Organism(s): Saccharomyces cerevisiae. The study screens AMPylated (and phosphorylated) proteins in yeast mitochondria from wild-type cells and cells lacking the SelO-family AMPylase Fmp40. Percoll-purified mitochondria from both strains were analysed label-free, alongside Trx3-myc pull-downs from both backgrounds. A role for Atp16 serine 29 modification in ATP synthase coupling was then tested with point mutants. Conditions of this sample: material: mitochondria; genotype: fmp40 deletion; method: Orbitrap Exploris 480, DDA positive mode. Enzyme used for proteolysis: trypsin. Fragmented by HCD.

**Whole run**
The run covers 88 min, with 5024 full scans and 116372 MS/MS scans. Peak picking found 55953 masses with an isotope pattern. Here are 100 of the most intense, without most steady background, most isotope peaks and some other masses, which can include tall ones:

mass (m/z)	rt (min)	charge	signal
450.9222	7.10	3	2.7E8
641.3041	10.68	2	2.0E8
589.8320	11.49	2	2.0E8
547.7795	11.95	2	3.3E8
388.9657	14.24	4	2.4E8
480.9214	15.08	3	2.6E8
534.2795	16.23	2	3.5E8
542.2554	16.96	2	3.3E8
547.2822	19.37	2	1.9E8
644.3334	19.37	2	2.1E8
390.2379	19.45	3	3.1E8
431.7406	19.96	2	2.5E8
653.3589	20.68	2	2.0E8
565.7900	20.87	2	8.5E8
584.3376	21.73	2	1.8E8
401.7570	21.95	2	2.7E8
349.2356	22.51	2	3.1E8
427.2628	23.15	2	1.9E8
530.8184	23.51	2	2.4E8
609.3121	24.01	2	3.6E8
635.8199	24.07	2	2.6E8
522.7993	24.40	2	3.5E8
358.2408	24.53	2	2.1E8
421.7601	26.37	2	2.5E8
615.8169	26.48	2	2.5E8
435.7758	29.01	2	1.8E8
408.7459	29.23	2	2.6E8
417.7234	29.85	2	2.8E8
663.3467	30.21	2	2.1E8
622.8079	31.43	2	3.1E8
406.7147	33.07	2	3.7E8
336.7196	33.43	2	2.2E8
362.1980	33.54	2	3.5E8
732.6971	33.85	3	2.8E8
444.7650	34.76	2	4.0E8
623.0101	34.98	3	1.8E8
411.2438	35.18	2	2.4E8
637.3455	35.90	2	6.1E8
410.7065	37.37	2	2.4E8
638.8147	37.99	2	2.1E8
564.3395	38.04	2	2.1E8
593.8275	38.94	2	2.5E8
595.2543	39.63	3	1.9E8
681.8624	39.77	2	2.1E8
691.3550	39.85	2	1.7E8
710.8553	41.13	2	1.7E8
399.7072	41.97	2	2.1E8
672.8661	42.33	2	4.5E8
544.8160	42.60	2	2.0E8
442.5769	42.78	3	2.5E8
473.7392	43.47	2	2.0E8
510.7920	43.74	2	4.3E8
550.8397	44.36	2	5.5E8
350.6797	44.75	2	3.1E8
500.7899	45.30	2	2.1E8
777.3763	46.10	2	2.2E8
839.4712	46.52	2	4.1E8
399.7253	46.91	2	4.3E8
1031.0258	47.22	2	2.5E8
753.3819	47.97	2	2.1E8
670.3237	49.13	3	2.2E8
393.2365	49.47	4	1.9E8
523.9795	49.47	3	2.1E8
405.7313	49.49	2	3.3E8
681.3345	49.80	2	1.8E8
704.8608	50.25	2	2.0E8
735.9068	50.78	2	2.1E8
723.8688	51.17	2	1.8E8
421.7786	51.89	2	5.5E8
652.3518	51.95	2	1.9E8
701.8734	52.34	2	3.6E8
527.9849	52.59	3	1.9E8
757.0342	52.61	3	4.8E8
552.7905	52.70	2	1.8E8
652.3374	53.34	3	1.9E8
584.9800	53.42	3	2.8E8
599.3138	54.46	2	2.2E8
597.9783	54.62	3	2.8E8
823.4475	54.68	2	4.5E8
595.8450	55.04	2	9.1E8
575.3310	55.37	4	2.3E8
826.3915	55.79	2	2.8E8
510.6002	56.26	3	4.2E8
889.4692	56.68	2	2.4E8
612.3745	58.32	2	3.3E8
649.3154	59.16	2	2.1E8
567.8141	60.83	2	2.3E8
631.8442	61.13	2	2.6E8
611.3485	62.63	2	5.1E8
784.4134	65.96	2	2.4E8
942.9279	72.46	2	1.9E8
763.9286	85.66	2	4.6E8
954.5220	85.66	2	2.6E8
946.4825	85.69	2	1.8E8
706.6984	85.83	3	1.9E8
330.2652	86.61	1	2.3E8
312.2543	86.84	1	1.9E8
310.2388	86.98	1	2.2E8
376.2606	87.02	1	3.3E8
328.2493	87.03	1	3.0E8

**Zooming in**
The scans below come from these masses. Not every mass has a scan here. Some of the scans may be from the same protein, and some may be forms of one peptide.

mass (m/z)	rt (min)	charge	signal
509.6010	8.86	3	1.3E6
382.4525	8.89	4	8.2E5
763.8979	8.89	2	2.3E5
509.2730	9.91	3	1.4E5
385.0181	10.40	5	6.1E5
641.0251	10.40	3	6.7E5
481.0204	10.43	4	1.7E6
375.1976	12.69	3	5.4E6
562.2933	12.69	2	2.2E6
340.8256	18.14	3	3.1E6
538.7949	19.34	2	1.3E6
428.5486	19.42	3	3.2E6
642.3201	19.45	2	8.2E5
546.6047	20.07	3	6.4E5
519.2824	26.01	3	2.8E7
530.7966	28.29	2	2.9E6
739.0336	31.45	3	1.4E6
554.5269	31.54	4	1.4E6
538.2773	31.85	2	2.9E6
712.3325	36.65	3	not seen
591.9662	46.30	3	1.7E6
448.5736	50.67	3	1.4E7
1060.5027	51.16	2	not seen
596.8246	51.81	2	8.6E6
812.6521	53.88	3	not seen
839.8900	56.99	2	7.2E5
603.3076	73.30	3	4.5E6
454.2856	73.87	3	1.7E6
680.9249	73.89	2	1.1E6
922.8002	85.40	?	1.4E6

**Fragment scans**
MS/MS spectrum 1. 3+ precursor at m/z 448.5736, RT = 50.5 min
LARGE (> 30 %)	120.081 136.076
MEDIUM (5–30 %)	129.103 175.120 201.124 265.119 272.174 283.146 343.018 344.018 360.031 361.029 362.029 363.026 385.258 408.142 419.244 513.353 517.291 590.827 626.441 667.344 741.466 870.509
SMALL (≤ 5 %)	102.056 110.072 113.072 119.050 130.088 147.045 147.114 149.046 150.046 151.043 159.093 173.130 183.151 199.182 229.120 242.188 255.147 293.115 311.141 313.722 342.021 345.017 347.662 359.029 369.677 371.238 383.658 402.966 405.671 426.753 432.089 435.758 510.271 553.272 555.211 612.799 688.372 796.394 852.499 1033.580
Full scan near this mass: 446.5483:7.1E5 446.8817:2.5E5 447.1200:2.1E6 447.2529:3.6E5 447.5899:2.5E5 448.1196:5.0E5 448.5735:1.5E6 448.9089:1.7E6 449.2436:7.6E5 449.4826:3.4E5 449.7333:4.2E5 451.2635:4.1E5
Putative IDs:
1. YFYEDLKLPR [high, 99%]
Interpreted peaks: Y immonium = 136.076, F immonium = 120.081, a(2) = 283.146, y(7) = 870.509, y(6) = 741.466, y(4) = 513.353, y(3) = 385.258, y(8)++ = 517.291, y(5) = 626.441, y(1) = 175.120, y(2) = 272.174, YE-CO internal = 265.119, YED internal = 408.142, DL-CO internal = 201.124, y(9)++ = 590.827, b(2) = 311.141, y(6)++ = 371.238, y(5)++ = 313.722, YE internal = 293.115, E immonium = 102.056, y(7)-H2O++ = 426.753, y(7)++ = 435.758, y(8) = 1033.580, LK internal = 242.188, DL internal = 229.120, y(7)-H2O = 852.499, FYED internal = 555.211, y(2)-NH3 = 255.147

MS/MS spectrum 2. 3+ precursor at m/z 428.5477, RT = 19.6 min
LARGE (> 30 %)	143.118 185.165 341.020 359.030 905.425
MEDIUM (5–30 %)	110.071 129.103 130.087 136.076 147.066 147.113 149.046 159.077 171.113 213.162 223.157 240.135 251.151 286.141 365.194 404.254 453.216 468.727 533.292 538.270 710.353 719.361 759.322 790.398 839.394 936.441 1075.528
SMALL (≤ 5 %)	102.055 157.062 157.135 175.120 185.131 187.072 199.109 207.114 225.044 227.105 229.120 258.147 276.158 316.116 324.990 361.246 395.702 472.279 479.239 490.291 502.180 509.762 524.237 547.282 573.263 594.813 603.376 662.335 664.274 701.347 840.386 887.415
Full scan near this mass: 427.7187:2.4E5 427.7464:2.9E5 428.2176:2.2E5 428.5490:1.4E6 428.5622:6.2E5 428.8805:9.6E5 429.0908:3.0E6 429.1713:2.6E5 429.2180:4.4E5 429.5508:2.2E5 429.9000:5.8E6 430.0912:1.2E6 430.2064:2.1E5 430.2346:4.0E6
Putative IDs:
1. LAYPEYEKDR [fairly high, 90%]
Interpreted peaks: Y immonium = 136.076, y(7)++ = 468.727, y(5) = 710.353, y(6) = 839.394, y(7) = 936.441, a(2) = 157.135, y(1) = 175.120, E immonium = 102.055, b(2) = 185.131, y(4) = 547.282

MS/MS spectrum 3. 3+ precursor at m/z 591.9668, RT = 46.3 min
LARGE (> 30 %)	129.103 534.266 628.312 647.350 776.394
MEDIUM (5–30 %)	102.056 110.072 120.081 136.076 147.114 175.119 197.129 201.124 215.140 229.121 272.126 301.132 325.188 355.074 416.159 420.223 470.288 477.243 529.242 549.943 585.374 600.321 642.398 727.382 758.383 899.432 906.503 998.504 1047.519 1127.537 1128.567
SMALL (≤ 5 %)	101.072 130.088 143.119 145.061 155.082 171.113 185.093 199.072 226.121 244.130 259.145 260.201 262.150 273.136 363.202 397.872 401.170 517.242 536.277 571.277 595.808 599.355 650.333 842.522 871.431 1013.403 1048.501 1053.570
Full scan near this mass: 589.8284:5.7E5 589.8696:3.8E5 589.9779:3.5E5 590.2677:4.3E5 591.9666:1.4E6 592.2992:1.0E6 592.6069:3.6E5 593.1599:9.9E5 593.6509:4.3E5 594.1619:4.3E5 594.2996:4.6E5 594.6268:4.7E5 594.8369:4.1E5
Putative IDs:
1. HYDLVVN(deam)GVELGGGSTR [high, 98%]
Interpreted peaks: y(6) = 534.266, y(7) = 647.350, b(5) = 628.312, y(8) = 776.394, b(8) = 899.432, Y immonium = 136.076, y(5) = 477.243, H immonium = 110.072, b(4) = 529.242, b(6) = 727.382, b(10) = 1127.537, E immonium = 102.056, a(5) = 600.321, y(1) = 175.119, y(11) = 1047.519, b(9) = 998.504, y(12)-H2O = 1128.567, b(3) = 416.159, b(2) = 301.132, VN(deam)G internal = 272.126, DL internal = 229.121, y(4) = 420.223, DL-CO internal = 201.124, y(8)-H2O = 758.383, y(6)-NH3 = 517.242, a(2) = 273.136, y(2)-NH3 = 259.145, GS internal = 145.061, LG internal = 171.113, y(3) = 363.202, LG-CO internal = 143.119, a(8) = 871.431, N(deam)GVE internal = 401.170

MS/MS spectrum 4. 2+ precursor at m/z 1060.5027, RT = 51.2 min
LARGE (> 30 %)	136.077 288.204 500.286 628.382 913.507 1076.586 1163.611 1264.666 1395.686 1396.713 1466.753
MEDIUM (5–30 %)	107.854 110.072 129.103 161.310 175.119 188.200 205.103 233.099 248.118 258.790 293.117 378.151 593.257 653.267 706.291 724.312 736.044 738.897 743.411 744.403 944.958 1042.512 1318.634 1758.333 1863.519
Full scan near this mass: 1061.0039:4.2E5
Putative IDs:
1. MTYEQAMTSYGIDKPDLR isolated at M+1 [high, 99%]
Interpreted peaks: y(2) = 288.204, y(5) = 628.382, y(12) = 1395.686, y(11) = 1264.666, y(8) = 913.507, y(4) = 500.286, y(10) = 1163.611, Y immonium = 136.077, y(9) = 1076.586, y(13) = 1466.753, b(3)-H2O = 378.151, YE internal = 293.117, y(6) = 743.411, b(6) = 724.312, y(1) = 175.119, b(5) = 653.267, b(2) = 233.099, b(6)-H2O = 706.291, a(2) = 205.103

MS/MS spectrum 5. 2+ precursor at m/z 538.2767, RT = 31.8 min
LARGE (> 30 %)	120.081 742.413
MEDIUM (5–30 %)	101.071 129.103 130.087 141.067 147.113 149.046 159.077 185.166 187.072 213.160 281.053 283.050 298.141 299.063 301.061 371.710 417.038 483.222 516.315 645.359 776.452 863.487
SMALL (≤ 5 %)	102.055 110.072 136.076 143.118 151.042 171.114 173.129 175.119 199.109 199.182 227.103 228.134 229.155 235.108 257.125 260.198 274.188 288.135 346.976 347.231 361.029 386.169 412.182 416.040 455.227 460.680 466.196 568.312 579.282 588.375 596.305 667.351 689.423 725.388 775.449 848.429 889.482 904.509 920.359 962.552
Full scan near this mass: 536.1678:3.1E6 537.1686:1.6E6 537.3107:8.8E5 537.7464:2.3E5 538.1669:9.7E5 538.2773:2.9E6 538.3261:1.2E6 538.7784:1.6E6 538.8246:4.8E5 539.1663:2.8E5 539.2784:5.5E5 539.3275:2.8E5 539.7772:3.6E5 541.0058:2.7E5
Putative IDs:
1. ADFPEANAIK [high, 99%]
Interpreted peaks: F immonium = 120.081, y(7) = 742.413, y(7)++ = 371.710, y(6) = 645.359, PEANA internal = 483.222, y(1) = 147.113, y(1)-H2O = 129.103, b(2) = 187.072, y(5) = 516.315, y(1)-NH3 = 130.087, a(2) = 159.077, PEA internal = 298.141, PEANAI internal = 596.305, PE internal = 227.103, y(2) = 260.198, PEAN internal = 412.182, y(8) = 889.482, PE-CO internal = 199.109, EANA internal = 386.169, ANA internal = 257.125, E immonium = 102.055, y(7)-NH3 = 725.388

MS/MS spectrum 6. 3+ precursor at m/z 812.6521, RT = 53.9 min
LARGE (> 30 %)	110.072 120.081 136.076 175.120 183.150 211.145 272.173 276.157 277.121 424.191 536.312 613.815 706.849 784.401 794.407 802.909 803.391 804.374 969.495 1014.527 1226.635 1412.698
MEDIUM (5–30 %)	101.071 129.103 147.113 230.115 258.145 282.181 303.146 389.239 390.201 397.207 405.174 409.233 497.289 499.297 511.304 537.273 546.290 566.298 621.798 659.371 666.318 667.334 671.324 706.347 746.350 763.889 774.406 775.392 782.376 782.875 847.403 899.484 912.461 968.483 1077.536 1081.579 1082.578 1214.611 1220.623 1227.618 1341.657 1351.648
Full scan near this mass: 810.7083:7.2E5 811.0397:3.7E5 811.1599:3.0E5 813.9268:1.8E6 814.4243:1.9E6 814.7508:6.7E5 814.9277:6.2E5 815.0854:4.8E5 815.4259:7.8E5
Putative IDs: no peptide assigned

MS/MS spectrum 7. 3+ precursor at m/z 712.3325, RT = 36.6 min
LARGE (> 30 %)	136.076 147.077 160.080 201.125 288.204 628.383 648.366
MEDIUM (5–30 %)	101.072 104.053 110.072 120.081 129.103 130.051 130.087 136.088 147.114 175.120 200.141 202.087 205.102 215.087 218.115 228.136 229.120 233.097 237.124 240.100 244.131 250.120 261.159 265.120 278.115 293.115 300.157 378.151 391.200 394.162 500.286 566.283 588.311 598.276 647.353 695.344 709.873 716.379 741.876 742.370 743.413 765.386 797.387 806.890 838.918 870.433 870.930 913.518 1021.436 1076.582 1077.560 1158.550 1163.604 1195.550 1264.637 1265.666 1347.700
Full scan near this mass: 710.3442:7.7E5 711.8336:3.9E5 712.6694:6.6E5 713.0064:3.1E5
Putative IDs:
1. MTYEQAM(ox)TSYGIDKPDLR [high, 99%]
Interpreted peaks: Y immonium = 136.076, y(2) = 288.204, y(5) = 628.383, ID-CO internal = 201.125, y(1) = 175.120, a(2) = 205.102, y(8) = 913.518, M immonium = 104.053, y(4) = 500.286, ID internal = 229.120, b(2) = 233.097, TY internal = 265.120, y(6) = 743.413, YE internal = 293.115, b(2)-H2O = 215.087, Q immonium = 101.072, y(10) = 1163.604, y(9) = 1076.582, TY-CO internal = 237.124, y(13)-CH4SO++ = 709.873, y(15)++ iso1 = 870.930, y(14)-NH3++ = 797.387, y(15)++ = 870.433, b(3)-H2O = 378.151, DK internal = 244.131, y(12)-CH4SO = 1347.700, y(13)++ = 741.876, TYE internal = 394.162

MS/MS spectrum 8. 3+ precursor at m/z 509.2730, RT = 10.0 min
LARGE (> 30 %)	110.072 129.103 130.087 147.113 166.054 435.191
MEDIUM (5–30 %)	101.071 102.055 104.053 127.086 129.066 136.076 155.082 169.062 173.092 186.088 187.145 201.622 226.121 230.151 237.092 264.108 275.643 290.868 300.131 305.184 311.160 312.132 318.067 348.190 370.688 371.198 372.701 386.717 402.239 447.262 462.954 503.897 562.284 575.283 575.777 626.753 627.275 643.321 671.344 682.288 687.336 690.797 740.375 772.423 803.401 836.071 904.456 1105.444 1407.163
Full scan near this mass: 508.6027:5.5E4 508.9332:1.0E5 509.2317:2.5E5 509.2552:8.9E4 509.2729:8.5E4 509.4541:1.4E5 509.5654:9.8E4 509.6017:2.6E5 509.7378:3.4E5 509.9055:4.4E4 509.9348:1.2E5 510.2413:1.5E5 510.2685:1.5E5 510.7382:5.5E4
Putative IDs:
1. SSHLNSKPLDVSNK [fairly high, 90%]
Interpreted peaks: y(1)-H2O = 129.103, H immonium = 110.072, y(1) = 147.113, y(1)-NH3 = 130.087, y(7) = 772.423, b(3) = 312.132, y(5) = 562.284, y(7)++ = 386.717, y(4) = 447.262, y(3) = 348.190

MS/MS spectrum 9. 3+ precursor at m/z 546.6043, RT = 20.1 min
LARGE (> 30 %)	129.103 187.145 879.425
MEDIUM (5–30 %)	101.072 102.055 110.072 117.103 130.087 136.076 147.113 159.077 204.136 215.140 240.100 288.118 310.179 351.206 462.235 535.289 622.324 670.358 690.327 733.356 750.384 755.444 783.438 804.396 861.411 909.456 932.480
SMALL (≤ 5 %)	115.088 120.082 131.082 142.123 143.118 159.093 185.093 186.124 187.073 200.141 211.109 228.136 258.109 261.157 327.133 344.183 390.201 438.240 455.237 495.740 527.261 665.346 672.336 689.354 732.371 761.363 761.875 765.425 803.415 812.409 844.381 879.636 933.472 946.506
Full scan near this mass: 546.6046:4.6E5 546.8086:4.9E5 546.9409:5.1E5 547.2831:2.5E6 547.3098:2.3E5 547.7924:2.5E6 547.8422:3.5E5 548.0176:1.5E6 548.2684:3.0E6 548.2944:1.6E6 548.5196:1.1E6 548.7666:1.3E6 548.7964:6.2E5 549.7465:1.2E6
Putative IDs:
1. VQEWYKDQVSNNK [high, 99%]
Interpreted peaks: y(1)-H2O = 129.103, Y immonium = 136.076, y(1) = 147.113, y(1)-NH3 = 130.087, Q immonium = 101.072, y(7) = 804.396, E immonium = 102.055, y(4) = 462.235, y(8) = 932.480, b(2) = 228.136, y(2)++ = 131.082, W immonium = 159.093, y(12)-NH3++ = 761.363, y(2) = 261.157, y(6) = 689.354, b(2)-NH3 = 211.109, y(6)-NH3 = 672.336, a(2) = 200.141
Probably co-isolated: TIEQSPSFGK, charge 2, m/z 547.28; its peaks: y(2) = 204.136, b(2) = 215.140, b(3) = 344.183, y(3) = 351.206, y(4) = 438.240, y(5) = 535.289, y(6) = 622.324, y(7) = 750.384, y(8) = 879.425

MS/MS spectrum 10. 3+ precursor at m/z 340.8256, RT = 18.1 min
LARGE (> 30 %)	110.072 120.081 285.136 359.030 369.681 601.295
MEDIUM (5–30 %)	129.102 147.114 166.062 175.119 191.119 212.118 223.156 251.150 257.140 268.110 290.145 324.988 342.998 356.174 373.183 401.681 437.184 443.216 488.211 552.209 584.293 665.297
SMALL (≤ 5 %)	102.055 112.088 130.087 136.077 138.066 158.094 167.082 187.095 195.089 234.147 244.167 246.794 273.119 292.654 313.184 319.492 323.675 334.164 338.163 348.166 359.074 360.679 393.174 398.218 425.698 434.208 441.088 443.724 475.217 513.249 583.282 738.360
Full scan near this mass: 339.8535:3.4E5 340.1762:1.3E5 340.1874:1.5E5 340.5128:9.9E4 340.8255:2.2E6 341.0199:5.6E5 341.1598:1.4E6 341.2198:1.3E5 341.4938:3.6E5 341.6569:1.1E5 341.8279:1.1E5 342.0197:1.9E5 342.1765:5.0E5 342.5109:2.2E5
Putative IDs:
1. AFHLDM(ox)DR [high, 99%]
Interpreted peaks: H immonium = 110.072, F immonium = 120.081, y(5)-CH4SO = 601.295, y(6)-CH4SO++ = 369.681, y(6)++ = 401.681, y(5) = 665.297, y(1) = 175.119, y(4)-CH4SO = 488.211, y(3)-CH4SO = 373.183, y(4) = 552.209, y(2) = 290.145, a(2) = 191.119, b(3) = 356.174, y(7)-CH4SO++ = 443.216, b(5) = 584.293, y(3) = 437.184, FHL internal = 398.218, R-NH3 immonium = 112.088, FHLD internal = 513.249, y(6)-CH4SO = 738.360, y(7)++ = 475.217, y(1)-NH3 = 158.094, precursor-CH4SO+++ = 319.492, y(6)-NH3++ = 393.174, y(2)-NH3 = 273.119, b(3)-H2O = 338.163

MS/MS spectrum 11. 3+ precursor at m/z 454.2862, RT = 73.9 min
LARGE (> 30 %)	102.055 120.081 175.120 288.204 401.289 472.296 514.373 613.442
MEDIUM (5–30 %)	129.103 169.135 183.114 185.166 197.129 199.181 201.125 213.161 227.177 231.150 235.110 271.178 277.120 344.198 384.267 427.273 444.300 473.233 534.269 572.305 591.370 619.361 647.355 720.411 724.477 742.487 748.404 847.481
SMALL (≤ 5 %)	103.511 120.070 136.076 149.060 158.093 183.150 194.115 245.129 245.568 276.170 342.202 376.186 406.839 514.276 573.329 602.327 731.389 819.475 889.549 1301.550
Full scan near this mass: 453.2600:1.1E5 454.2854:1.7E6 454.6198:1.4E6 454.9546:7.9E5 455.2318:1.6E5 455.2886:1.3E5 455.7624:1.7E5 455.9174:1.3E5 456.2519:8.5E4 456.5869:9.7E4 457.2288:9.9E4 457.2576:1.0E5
Putative IDs:
1. KFPVFEVIILR [high, 99%]
Interpreted peaks: F immonium = 120.081, y(4) = 514.373, y(3) = 401.289, y(5) = 613.442, y(1) = 175.120, E immonium = 102.055, y(2) = 288.204, b(4) = 472.296, b(6) = 748.404, FPV internal = 344.198, y(6) = 742.487, II-CO internal = 199.181, PV internal = 197.129, y(2)-NH3 = 271.178, b(5) = 619.361, y(6)-H2O = 724.477, II internal = 227.177, VI-CO internal = 185.166, PV-CO internal = 169.135, FE internal = 277.120, b(7) = 847.481, a(6) = 720.411, VI internal = 213.161, a(5) = 591.370, y(3)-NH3 = 384.267, a(4) = 444.300, FP internal = 245.129, VFE internal = 376.186, b(6)-NH3 = 731.389, b(2) = 276.170, y(7) = 889.549, y(1)-NH3 = 158.093, b(5)-NH3 = 602.327, a(7) = 819.475, EVI internal = 342.202

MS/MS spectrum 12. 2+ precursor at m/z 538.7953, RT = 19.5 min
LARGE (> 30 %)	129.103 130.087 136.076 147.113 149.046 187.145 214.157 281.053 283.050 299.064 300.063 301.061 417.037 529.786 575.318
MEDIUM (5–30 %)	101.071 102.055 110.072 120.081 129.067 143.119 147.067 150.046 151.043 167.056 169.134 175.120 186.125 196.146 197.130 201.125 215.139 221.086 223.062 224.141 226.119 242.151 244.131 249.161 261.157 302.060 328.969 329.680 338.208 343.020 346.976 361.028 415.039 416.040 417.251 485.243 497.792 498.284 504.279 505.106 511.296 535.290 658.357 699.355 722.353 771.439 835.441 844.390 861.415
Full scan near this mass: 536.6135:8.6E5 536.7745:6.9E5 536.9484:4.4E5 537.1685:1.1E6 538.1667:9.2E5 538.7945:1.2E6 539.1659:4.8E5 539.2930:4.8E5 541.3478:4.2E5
Putative IDs:
1. QLLM(ox)ASGVNK [high, 99%]
Interpreted peaks: y(1)-H2O = 129.103, y(1) = 147.113, precursor-H2O++ = 529.786, y(6) = 575.318, y(1)-NH3 = 130.087, a(2) = 214.157, y(2) = 261.157, y(8)-CH4SO = 771.439, y(5) = 504.279, y(7) = 722.353, y(7)-CH4SO = 658.357, a(1) = 101.071, y(8) = 835.441, y(2)-NH3 = 244.131, b(2) = 242.151, b(3)-NH3 = 338.208, b(2)-H2O = 224.141, y(4) = 417.251, b(7)-H2O = 699.355, b(4)-NH3 = 485.243

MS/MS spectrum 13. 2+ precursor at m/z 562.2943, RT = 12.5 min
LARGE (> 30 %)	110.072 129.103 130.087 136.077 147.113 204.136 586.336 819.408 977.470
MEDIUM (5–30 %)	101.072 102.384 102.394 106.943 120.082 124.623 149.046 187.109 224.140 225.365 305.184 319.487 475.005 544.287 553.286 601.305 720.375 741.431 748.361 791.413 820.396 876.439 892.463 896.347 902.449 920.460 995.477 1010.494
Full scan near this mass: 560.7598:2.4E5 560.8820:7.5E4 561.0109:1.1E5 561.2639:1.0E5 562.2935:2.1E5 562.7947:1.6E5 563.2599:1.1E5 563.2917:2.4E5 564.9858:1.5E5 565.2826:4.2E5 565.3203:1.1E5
Putative IDs:
1. LSDREFATGK [high, 99%]
Interpreted peaks: y(1)-H2O = 129.103, y(2) = 204.136, y(1) = 147.113, y(1)-NH3 = 130.087, b(7) = 819.408, b(9) = 977.470, b(6) = 748.361, b(8) = 920.460, y(3) = 305.184, y(7)-NH3 = 791.413, y(9) = 1010.494, b(8)-H2O = 902.449, a(8) = 892.463, F immonium = 120.082, a(6) = 720.375, precursor-H2O++ = 553.286, b(5) = 601.305, y(2)-NH3 = 187.109

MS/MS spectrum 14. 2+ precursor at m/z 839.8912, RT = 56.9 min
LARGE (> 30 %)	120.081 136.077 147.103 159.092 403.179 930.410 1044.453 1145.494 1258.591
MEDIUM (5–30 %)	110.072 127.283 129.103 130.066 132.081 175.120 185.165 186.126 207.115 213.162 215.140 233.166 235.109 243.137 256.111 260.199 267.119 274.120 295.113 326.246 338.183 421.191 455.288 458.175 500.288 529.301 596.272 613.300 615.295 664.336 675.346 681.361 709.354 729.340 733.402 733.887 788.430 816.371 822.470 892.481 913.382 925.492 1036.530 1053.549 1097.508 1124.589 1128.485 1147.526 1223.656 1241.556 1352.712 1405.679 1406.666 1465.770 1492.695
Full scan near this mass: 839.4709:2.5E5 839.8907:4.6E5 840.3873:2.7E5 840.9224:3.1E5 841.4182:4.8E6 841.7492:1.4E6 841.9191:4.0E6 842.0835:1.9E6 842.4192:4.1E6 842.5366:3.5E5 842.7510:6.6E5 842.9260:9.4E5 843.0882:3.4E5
Putative IDs:
1. WSFLTNNSNYNYR [high, 99%]
Interpreted peaks: y(9) = 1145.494, F immonium = 120.081, y(8) = 1044.453, W immonium = 159.092, y(10) = 1258.591, Y immonium = 136.077, y(7) = 930.410, b(3)-H2O = 403.179, b(2)-H2O = 256.111, y(1) = 175.120, y(6) = 816.371, y(11) = 1405.679, y(9)-NH3 = 1128.485, b(2) = 274.120, y(12) = 1492.695, y(5) = 729.340, y(10)-NH3 = 1241.556, y(4) = 615.295, SF internal = 235.109, SF-CO internal = 207.115, b(3) = 421.191, LT internal = 215.140, y(7)-NH3 = 913.382, y(2) = 338.183

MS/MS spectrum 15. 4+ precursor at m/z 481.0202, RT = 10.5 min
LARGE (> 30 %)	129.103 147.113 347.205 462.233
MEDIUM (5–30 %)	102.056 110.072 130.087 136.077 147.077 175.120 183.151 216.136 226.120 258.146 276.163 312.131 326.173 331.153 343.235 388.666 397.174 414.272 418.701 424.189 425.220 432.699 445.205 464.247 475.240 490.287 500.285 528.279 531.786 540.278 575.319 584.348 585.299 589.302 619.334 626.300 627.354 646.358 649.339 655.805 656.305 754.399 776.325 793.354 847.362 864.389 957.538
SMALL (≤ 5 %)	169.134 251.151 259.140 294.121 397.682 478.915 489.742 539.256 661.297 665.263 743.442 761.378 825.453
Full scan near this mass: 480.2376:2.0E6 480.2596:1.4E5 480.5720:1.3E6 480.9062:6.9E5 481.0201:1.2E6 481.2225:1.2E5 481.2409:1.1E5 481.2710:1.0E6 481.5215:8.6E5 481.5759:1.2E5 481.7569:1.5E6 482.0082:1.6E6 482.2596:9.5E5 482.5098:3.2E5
Against scan 8, this peptide measures about 395.25 Da heavier. The peaks in common include scan 8's b(3) and y(1). Moved by the same mass, divided by the ion's charge: that scan's y(3) to 743.442 (y(7) here), y(5) to 957.538 (y(9) here), y(7)++ to 584.348 (y(11)++ here).
Putative IDs:
1. SSHLNSKPLDVSNKAPVK [high, 99%]
Interpreted peaks: y(1)-H2O = 129.103, y(1) = 147.113, y(1)-NH3 = 130.087, H immonium = 110.072, y(3) = 343.235, b(3) = 312.131, y(11)++ = 584.348, PLD internal = 326.173, y(4) = 414.272, b(10)++ = 540.278, b(6) = 626.300, b(7) = 754.399, b(4) = 425.220, y(9) = 957.538, a(2) = 147.077, b(5) = 539.256, y(7) = 743.442, b(3)-H2O = 294.121

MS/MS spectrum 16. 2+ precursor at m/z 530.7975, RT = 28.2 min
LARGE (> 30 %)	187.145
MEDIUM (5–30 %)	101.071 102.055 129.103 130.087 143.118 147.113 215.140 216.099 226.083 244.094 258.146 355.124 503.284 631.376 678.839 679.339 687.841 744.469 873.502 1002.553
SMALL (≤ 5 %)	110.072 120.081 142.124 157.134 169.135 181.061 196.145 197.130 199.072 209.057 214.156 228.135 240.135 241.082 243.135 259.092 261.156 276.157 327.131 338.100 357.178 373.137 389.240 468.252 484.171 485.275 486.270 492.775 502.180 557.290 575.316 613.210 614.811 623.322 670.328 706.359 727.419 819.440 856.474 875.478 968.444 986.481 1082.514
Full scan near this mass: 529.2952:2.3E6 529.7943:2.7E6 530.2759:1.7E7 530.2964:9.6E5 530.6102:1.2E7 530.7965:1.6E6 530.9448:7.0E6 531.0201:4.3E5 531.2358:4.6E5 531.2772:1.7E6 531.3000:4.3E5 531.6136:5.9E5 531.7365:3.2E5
Relative to scan 12, this peptide measures about 16.00 Da lighter. Shared peaks include that scan's y(1), y(2) and y(6). Moved by the same mass: that scan's y(7) to 706.359, y(8) to 819.440.
Putative IDs:
1. QLLMASGVNK [fairly high, 90%]
Interpreted peaks: y(1)-H2O = 129.103, y(1) = 147.113, a(1) = 101.071, y(1)-NH3 = 130.087, y(6) = 575.316, y(8) = 819.440, b(4) = 486.270, y(2) = 261.156, a(2) = 214.156, y(7) = 706.359
Probably co-isolated: TLENEEEIKNLEK, charge 3, m/z 530.28; its peaks: b(2) = 215.140, y(2) = 276.157, y(3) = 389.240, y(4) = 503.284, y(5) = 631.376, y(7) = 873.502, y(8) = 1002.553

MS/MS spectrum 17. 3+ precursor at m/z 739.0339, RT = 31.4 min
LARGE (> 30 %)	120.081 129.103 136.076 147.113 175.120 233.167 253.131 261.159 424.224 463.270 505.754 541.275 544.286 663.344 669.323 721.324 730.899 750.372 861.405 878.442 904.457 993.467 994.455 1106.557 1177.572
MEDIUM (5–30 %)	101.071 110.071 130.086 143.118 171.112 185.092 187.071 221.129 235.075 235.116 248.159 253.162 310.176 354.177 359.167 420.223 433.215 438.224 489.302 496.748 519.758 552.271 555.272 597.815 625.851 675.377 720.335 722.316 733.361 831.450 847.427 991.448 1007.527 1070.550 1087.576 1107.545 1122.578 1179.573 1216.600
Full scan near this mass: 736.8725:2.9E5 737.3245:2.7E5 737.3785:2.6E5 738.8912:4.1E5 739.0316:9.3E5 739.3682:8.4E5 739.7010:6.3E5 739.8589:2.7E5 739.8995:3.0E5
Putative IDs:
1. RSDGKPSFYALDQSPQQYK [high, 99%]
Interpreted peaks: y(8) = 993.467, y(5) = 663.344, Y immonium = 136.076, F immonium = 120.081, y(1)-H2O = 129.103, y(1) = 147.113, b(5) = 544.286, y(9) = 1106.557, y(6) = 750.372, y(10) = 1177.572, b(12)++ = 669.323, y(7)-NH3 = 861.405, y(7) = 878.442, b(3) = 359.167, b(8)++ = 438.224, b(9)++ = 519.758, y(2) = 310.176, y(1)-NH3 = 130.086, b(10)++ = 555.272, PQQ internal = 354.177, Q immonium = 101.071, b(13)++ = 733.361, PS internal = 185.092, y(3)-H2O = 420.223

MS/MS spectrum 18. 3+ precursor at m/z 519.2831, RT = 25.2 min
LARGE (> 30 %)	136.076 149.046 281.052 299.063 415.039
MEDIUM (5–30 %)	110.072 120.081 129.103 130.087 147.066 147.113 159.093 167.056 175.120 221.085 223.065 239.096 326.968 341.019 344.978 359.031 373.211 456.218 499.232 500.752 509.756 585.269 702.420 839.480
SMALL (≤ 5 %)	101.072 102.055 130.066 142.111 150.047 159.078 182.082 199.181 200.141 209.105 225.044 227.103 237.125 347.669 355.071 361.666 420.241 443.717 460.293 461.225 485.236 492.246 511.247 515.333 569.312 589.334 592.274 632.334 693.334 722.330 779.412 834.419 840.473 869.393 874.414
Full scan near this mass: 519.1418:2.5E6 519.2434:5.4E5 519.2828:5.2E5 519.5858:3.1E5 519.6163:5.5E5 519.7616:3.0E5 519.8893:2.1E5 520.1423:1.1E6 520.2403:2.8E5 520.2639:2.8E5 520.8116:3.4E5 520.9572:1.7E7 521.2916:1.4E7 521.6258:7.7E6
Putative IDs:
1. KNIDM(ox)VHLESVVR [fairly high, 90%]
Interpreted peaks: H immonium = 110.072, y(6) = 702.420, y(1) = 175.120, y(7) = 839.480, y(5) = 589.334, y(7)++ = 420.241, y(4) = 460.293, E immonium = 102.055
Probably co-isolated: RPSDEHFQWPEK, charge 3, m/z 519.25; its peaks: y(1) = 147.113, y(3) = 373.211, b(5) = 585.269, b(6) = 722.330, y(6) = 834.419, b(7) = 869.393

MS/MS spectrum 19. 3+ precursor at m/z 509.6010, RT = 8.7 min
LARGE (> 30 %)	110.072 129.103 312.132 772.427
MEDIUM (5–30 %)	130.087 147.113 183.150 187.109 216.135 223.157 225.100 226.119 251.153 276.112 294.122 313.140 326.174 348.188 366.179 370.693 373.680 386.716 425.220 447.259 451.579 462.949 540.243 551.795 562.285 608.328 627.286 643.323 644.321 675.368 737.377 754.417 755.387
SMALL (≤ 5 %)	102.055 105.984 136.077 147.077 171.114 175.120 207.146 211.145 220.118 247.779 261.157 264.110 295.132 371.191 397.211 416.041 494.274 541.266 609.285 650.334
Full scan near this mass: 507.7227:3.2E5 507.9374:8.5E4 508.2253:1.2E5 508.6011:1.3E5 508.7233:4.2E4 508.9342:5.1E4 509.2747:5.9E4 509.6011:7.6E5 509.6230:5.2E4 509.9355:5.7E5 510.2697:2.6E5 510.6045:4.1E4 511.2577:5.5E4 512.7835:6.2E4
Relative to scan 8, the neutral mass is about 0.98 Da heavier. Recurring here: that scan's b(3), y(1), y(3), y(4), y(5), y(7) and y(7)++.
Putative IDs:
1. SSHLN(deam)SKPLDVSNK [high, 99%]
Interpreted peaks: y(1)-H2O = 129.103, H immonium = 110.072, b(3) = 312.132, y(7) = 772.427, y(7)++ = 386.716, y(5) = 562.285, y(6) = 675.368, y(1) = 147.113, PL-CO internal = 183.150, b(4) = 425.220, y(3) = 348.188, y(4) = 447.259, y(1)-NH3 = 130.087, b(3)-H2O = 294.122, PLD internal = 326.174, y(7)-NH3 = 755.387, b(5) = 540.243, SK internal = 216.135, y(10)++ = 551.795, y(12)+++ = 451.579, VS internal = 187.109, HL-CO internal = 223.157, HL internal = 251.153, SH internal = 225.100, HLN(deam) internal = 366.179, y(11)++ = 608.328, y(7)-H2O = 754.417, PL internal = 211.145, y(9)++ = 494.274, y(2) = 261.157, a(2) = 147.077

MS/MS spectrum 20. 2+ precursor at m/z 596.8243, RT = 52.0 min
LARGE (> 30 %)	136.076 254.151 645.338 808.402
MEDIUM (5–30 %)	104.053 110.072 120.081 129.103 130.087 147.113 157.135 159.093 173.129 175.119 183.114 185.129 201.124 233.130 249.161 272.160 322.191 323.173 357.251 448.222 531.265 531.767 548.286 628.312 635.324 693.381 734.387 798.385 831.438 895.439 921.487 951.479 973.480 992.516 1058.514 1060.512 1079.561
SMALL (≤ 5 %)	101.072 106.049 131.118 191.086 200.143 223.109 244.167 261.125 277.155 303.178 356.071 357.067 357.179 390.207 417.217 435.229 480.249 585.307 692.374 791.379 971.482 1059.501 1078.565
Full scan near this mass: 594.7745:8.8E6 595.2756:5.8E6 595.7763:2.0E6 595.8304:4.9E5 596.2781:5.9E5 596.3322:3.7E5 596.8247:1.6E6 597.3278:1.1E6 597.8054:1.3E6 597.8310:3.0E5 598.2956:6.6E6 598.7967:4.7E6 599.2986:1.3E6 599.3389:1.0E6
Putative IDs:
1. LSAIYPPEFR [high, 99%]
Interpreted peaks: y(5) = 645.338, y(6) = 808.402, b(3)-H2O = 254.151, Y immonium = 136.076, b(3) = 272.160, b(2)-H2O = 183.114, F immonium = 120.081, y(1) = 175.119, y(7) = 921.487, b(2) = 201.124, y(4) = 548.286, y(2) = 322.191, y(5)++ = 323.173, y(8) = 992.516, y(5)-NH3 = 628.312, y(9) = 1079.561, AI-CO internal = 157.135, a(2) = 173.129, YP-CO internal = 233.130, y(9)-NH3++ = 531.767, AI internal = 185.129, IY-CO internal = 249.161, y(6)-NH3 = 791.379, IY internal = 277.155, YP internal = 261.125, a(3) = 244.167

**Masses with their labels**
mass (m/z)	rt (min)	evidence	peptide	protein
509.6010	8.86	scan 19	SSHLN(deam)SKPLDVSNK	CBP3
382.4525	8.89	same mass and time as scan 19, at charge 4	SSHLN(deam)SKPLDVSNK	CBP3
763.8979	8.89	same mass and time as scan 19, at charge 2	SSHLN(deam)SKPLDVSNK	CBP3
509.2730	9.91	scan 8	SSHLNSKPLDVSNK	CBP3
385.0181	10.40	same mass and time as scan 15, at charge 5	SSHLNSKPLDVSNKAPVK	CBP3
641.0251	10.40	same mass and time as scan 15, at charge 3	SSHLNSKPLDVSNKAPVK	CBP3
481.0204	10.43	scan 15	SSHLNSKPLDVSNKAPVK	CBP3
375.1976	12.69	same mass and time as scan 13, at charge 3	LSDREFATGK	CBP3
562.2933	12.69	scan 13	LSDREFATGK	CBP3
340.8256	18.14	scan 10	AFHLDM(ox)DR	CBP3
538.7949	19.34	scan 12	QLLM(ox)ASGVNK	MSD1
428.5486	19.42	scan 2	LAYPEYEKDR	MSD1
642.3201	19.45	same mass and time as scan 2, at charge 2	LAYPEYEKDR	MSD1
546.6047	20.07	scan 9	VQEWYKDQVSNNK	EMI1
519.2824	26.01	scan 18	KNIDM(ox)VHLESVVR	CBP3
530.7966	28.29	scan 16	QLLMASGVNK	MSD1
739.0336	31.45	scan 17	RSDGKPSFYALDQSPQQYK	MSD1
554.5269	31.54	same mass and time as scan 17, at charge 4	RSDGKPSFYALDQSPQQYK	MSD1
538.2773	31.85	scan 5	ADFPEANAIK	MSD1
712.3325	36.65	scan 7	MTYEQAM(ox)TSYGIDKPDLR	MSD1
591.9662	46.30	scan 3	HYDLVVN(deam)GVELGGGSTR	MSD1
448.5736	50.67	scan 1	YFYEDLKLPR	CBP3
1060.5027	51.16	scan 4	MTYEQAMTSYGIDKPDLR isolated at M+1	MSD1
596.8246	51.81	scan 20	LSAIYPPEFR	MSD1
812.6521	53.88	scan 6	unassigned	-
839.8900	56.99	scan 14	WSFLTNNSNYNYR	MSD1
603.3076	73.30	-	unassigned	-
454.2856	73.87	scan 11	KFPVFEVIILR	MSD1
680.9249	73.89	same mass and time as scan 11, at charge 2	KFPVFEVIILR	MSD1
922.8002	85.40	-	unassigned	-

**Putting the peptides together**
- Scans 1, 8, 10, 13, 15, 18 and 19: 6 peptides of Protein CBP3, mitochondrial (CBP3, P21560). These scans cover residues 51-68, 102-109, 142-151, 252-264 and 276-285 of its 335 residues.
- Scans 2, 3, 4, 5, 7, 11, 12, 14, 16, 17 and 20: 9 peptides of Aspartate--tRNA ligase, mitochondrial (MSD1, P15179). These scans cover residues 17-26, 143-152, 211-239, 320-337, 358-368, 381-393, 505-514 and 544-560 of its 658 residues.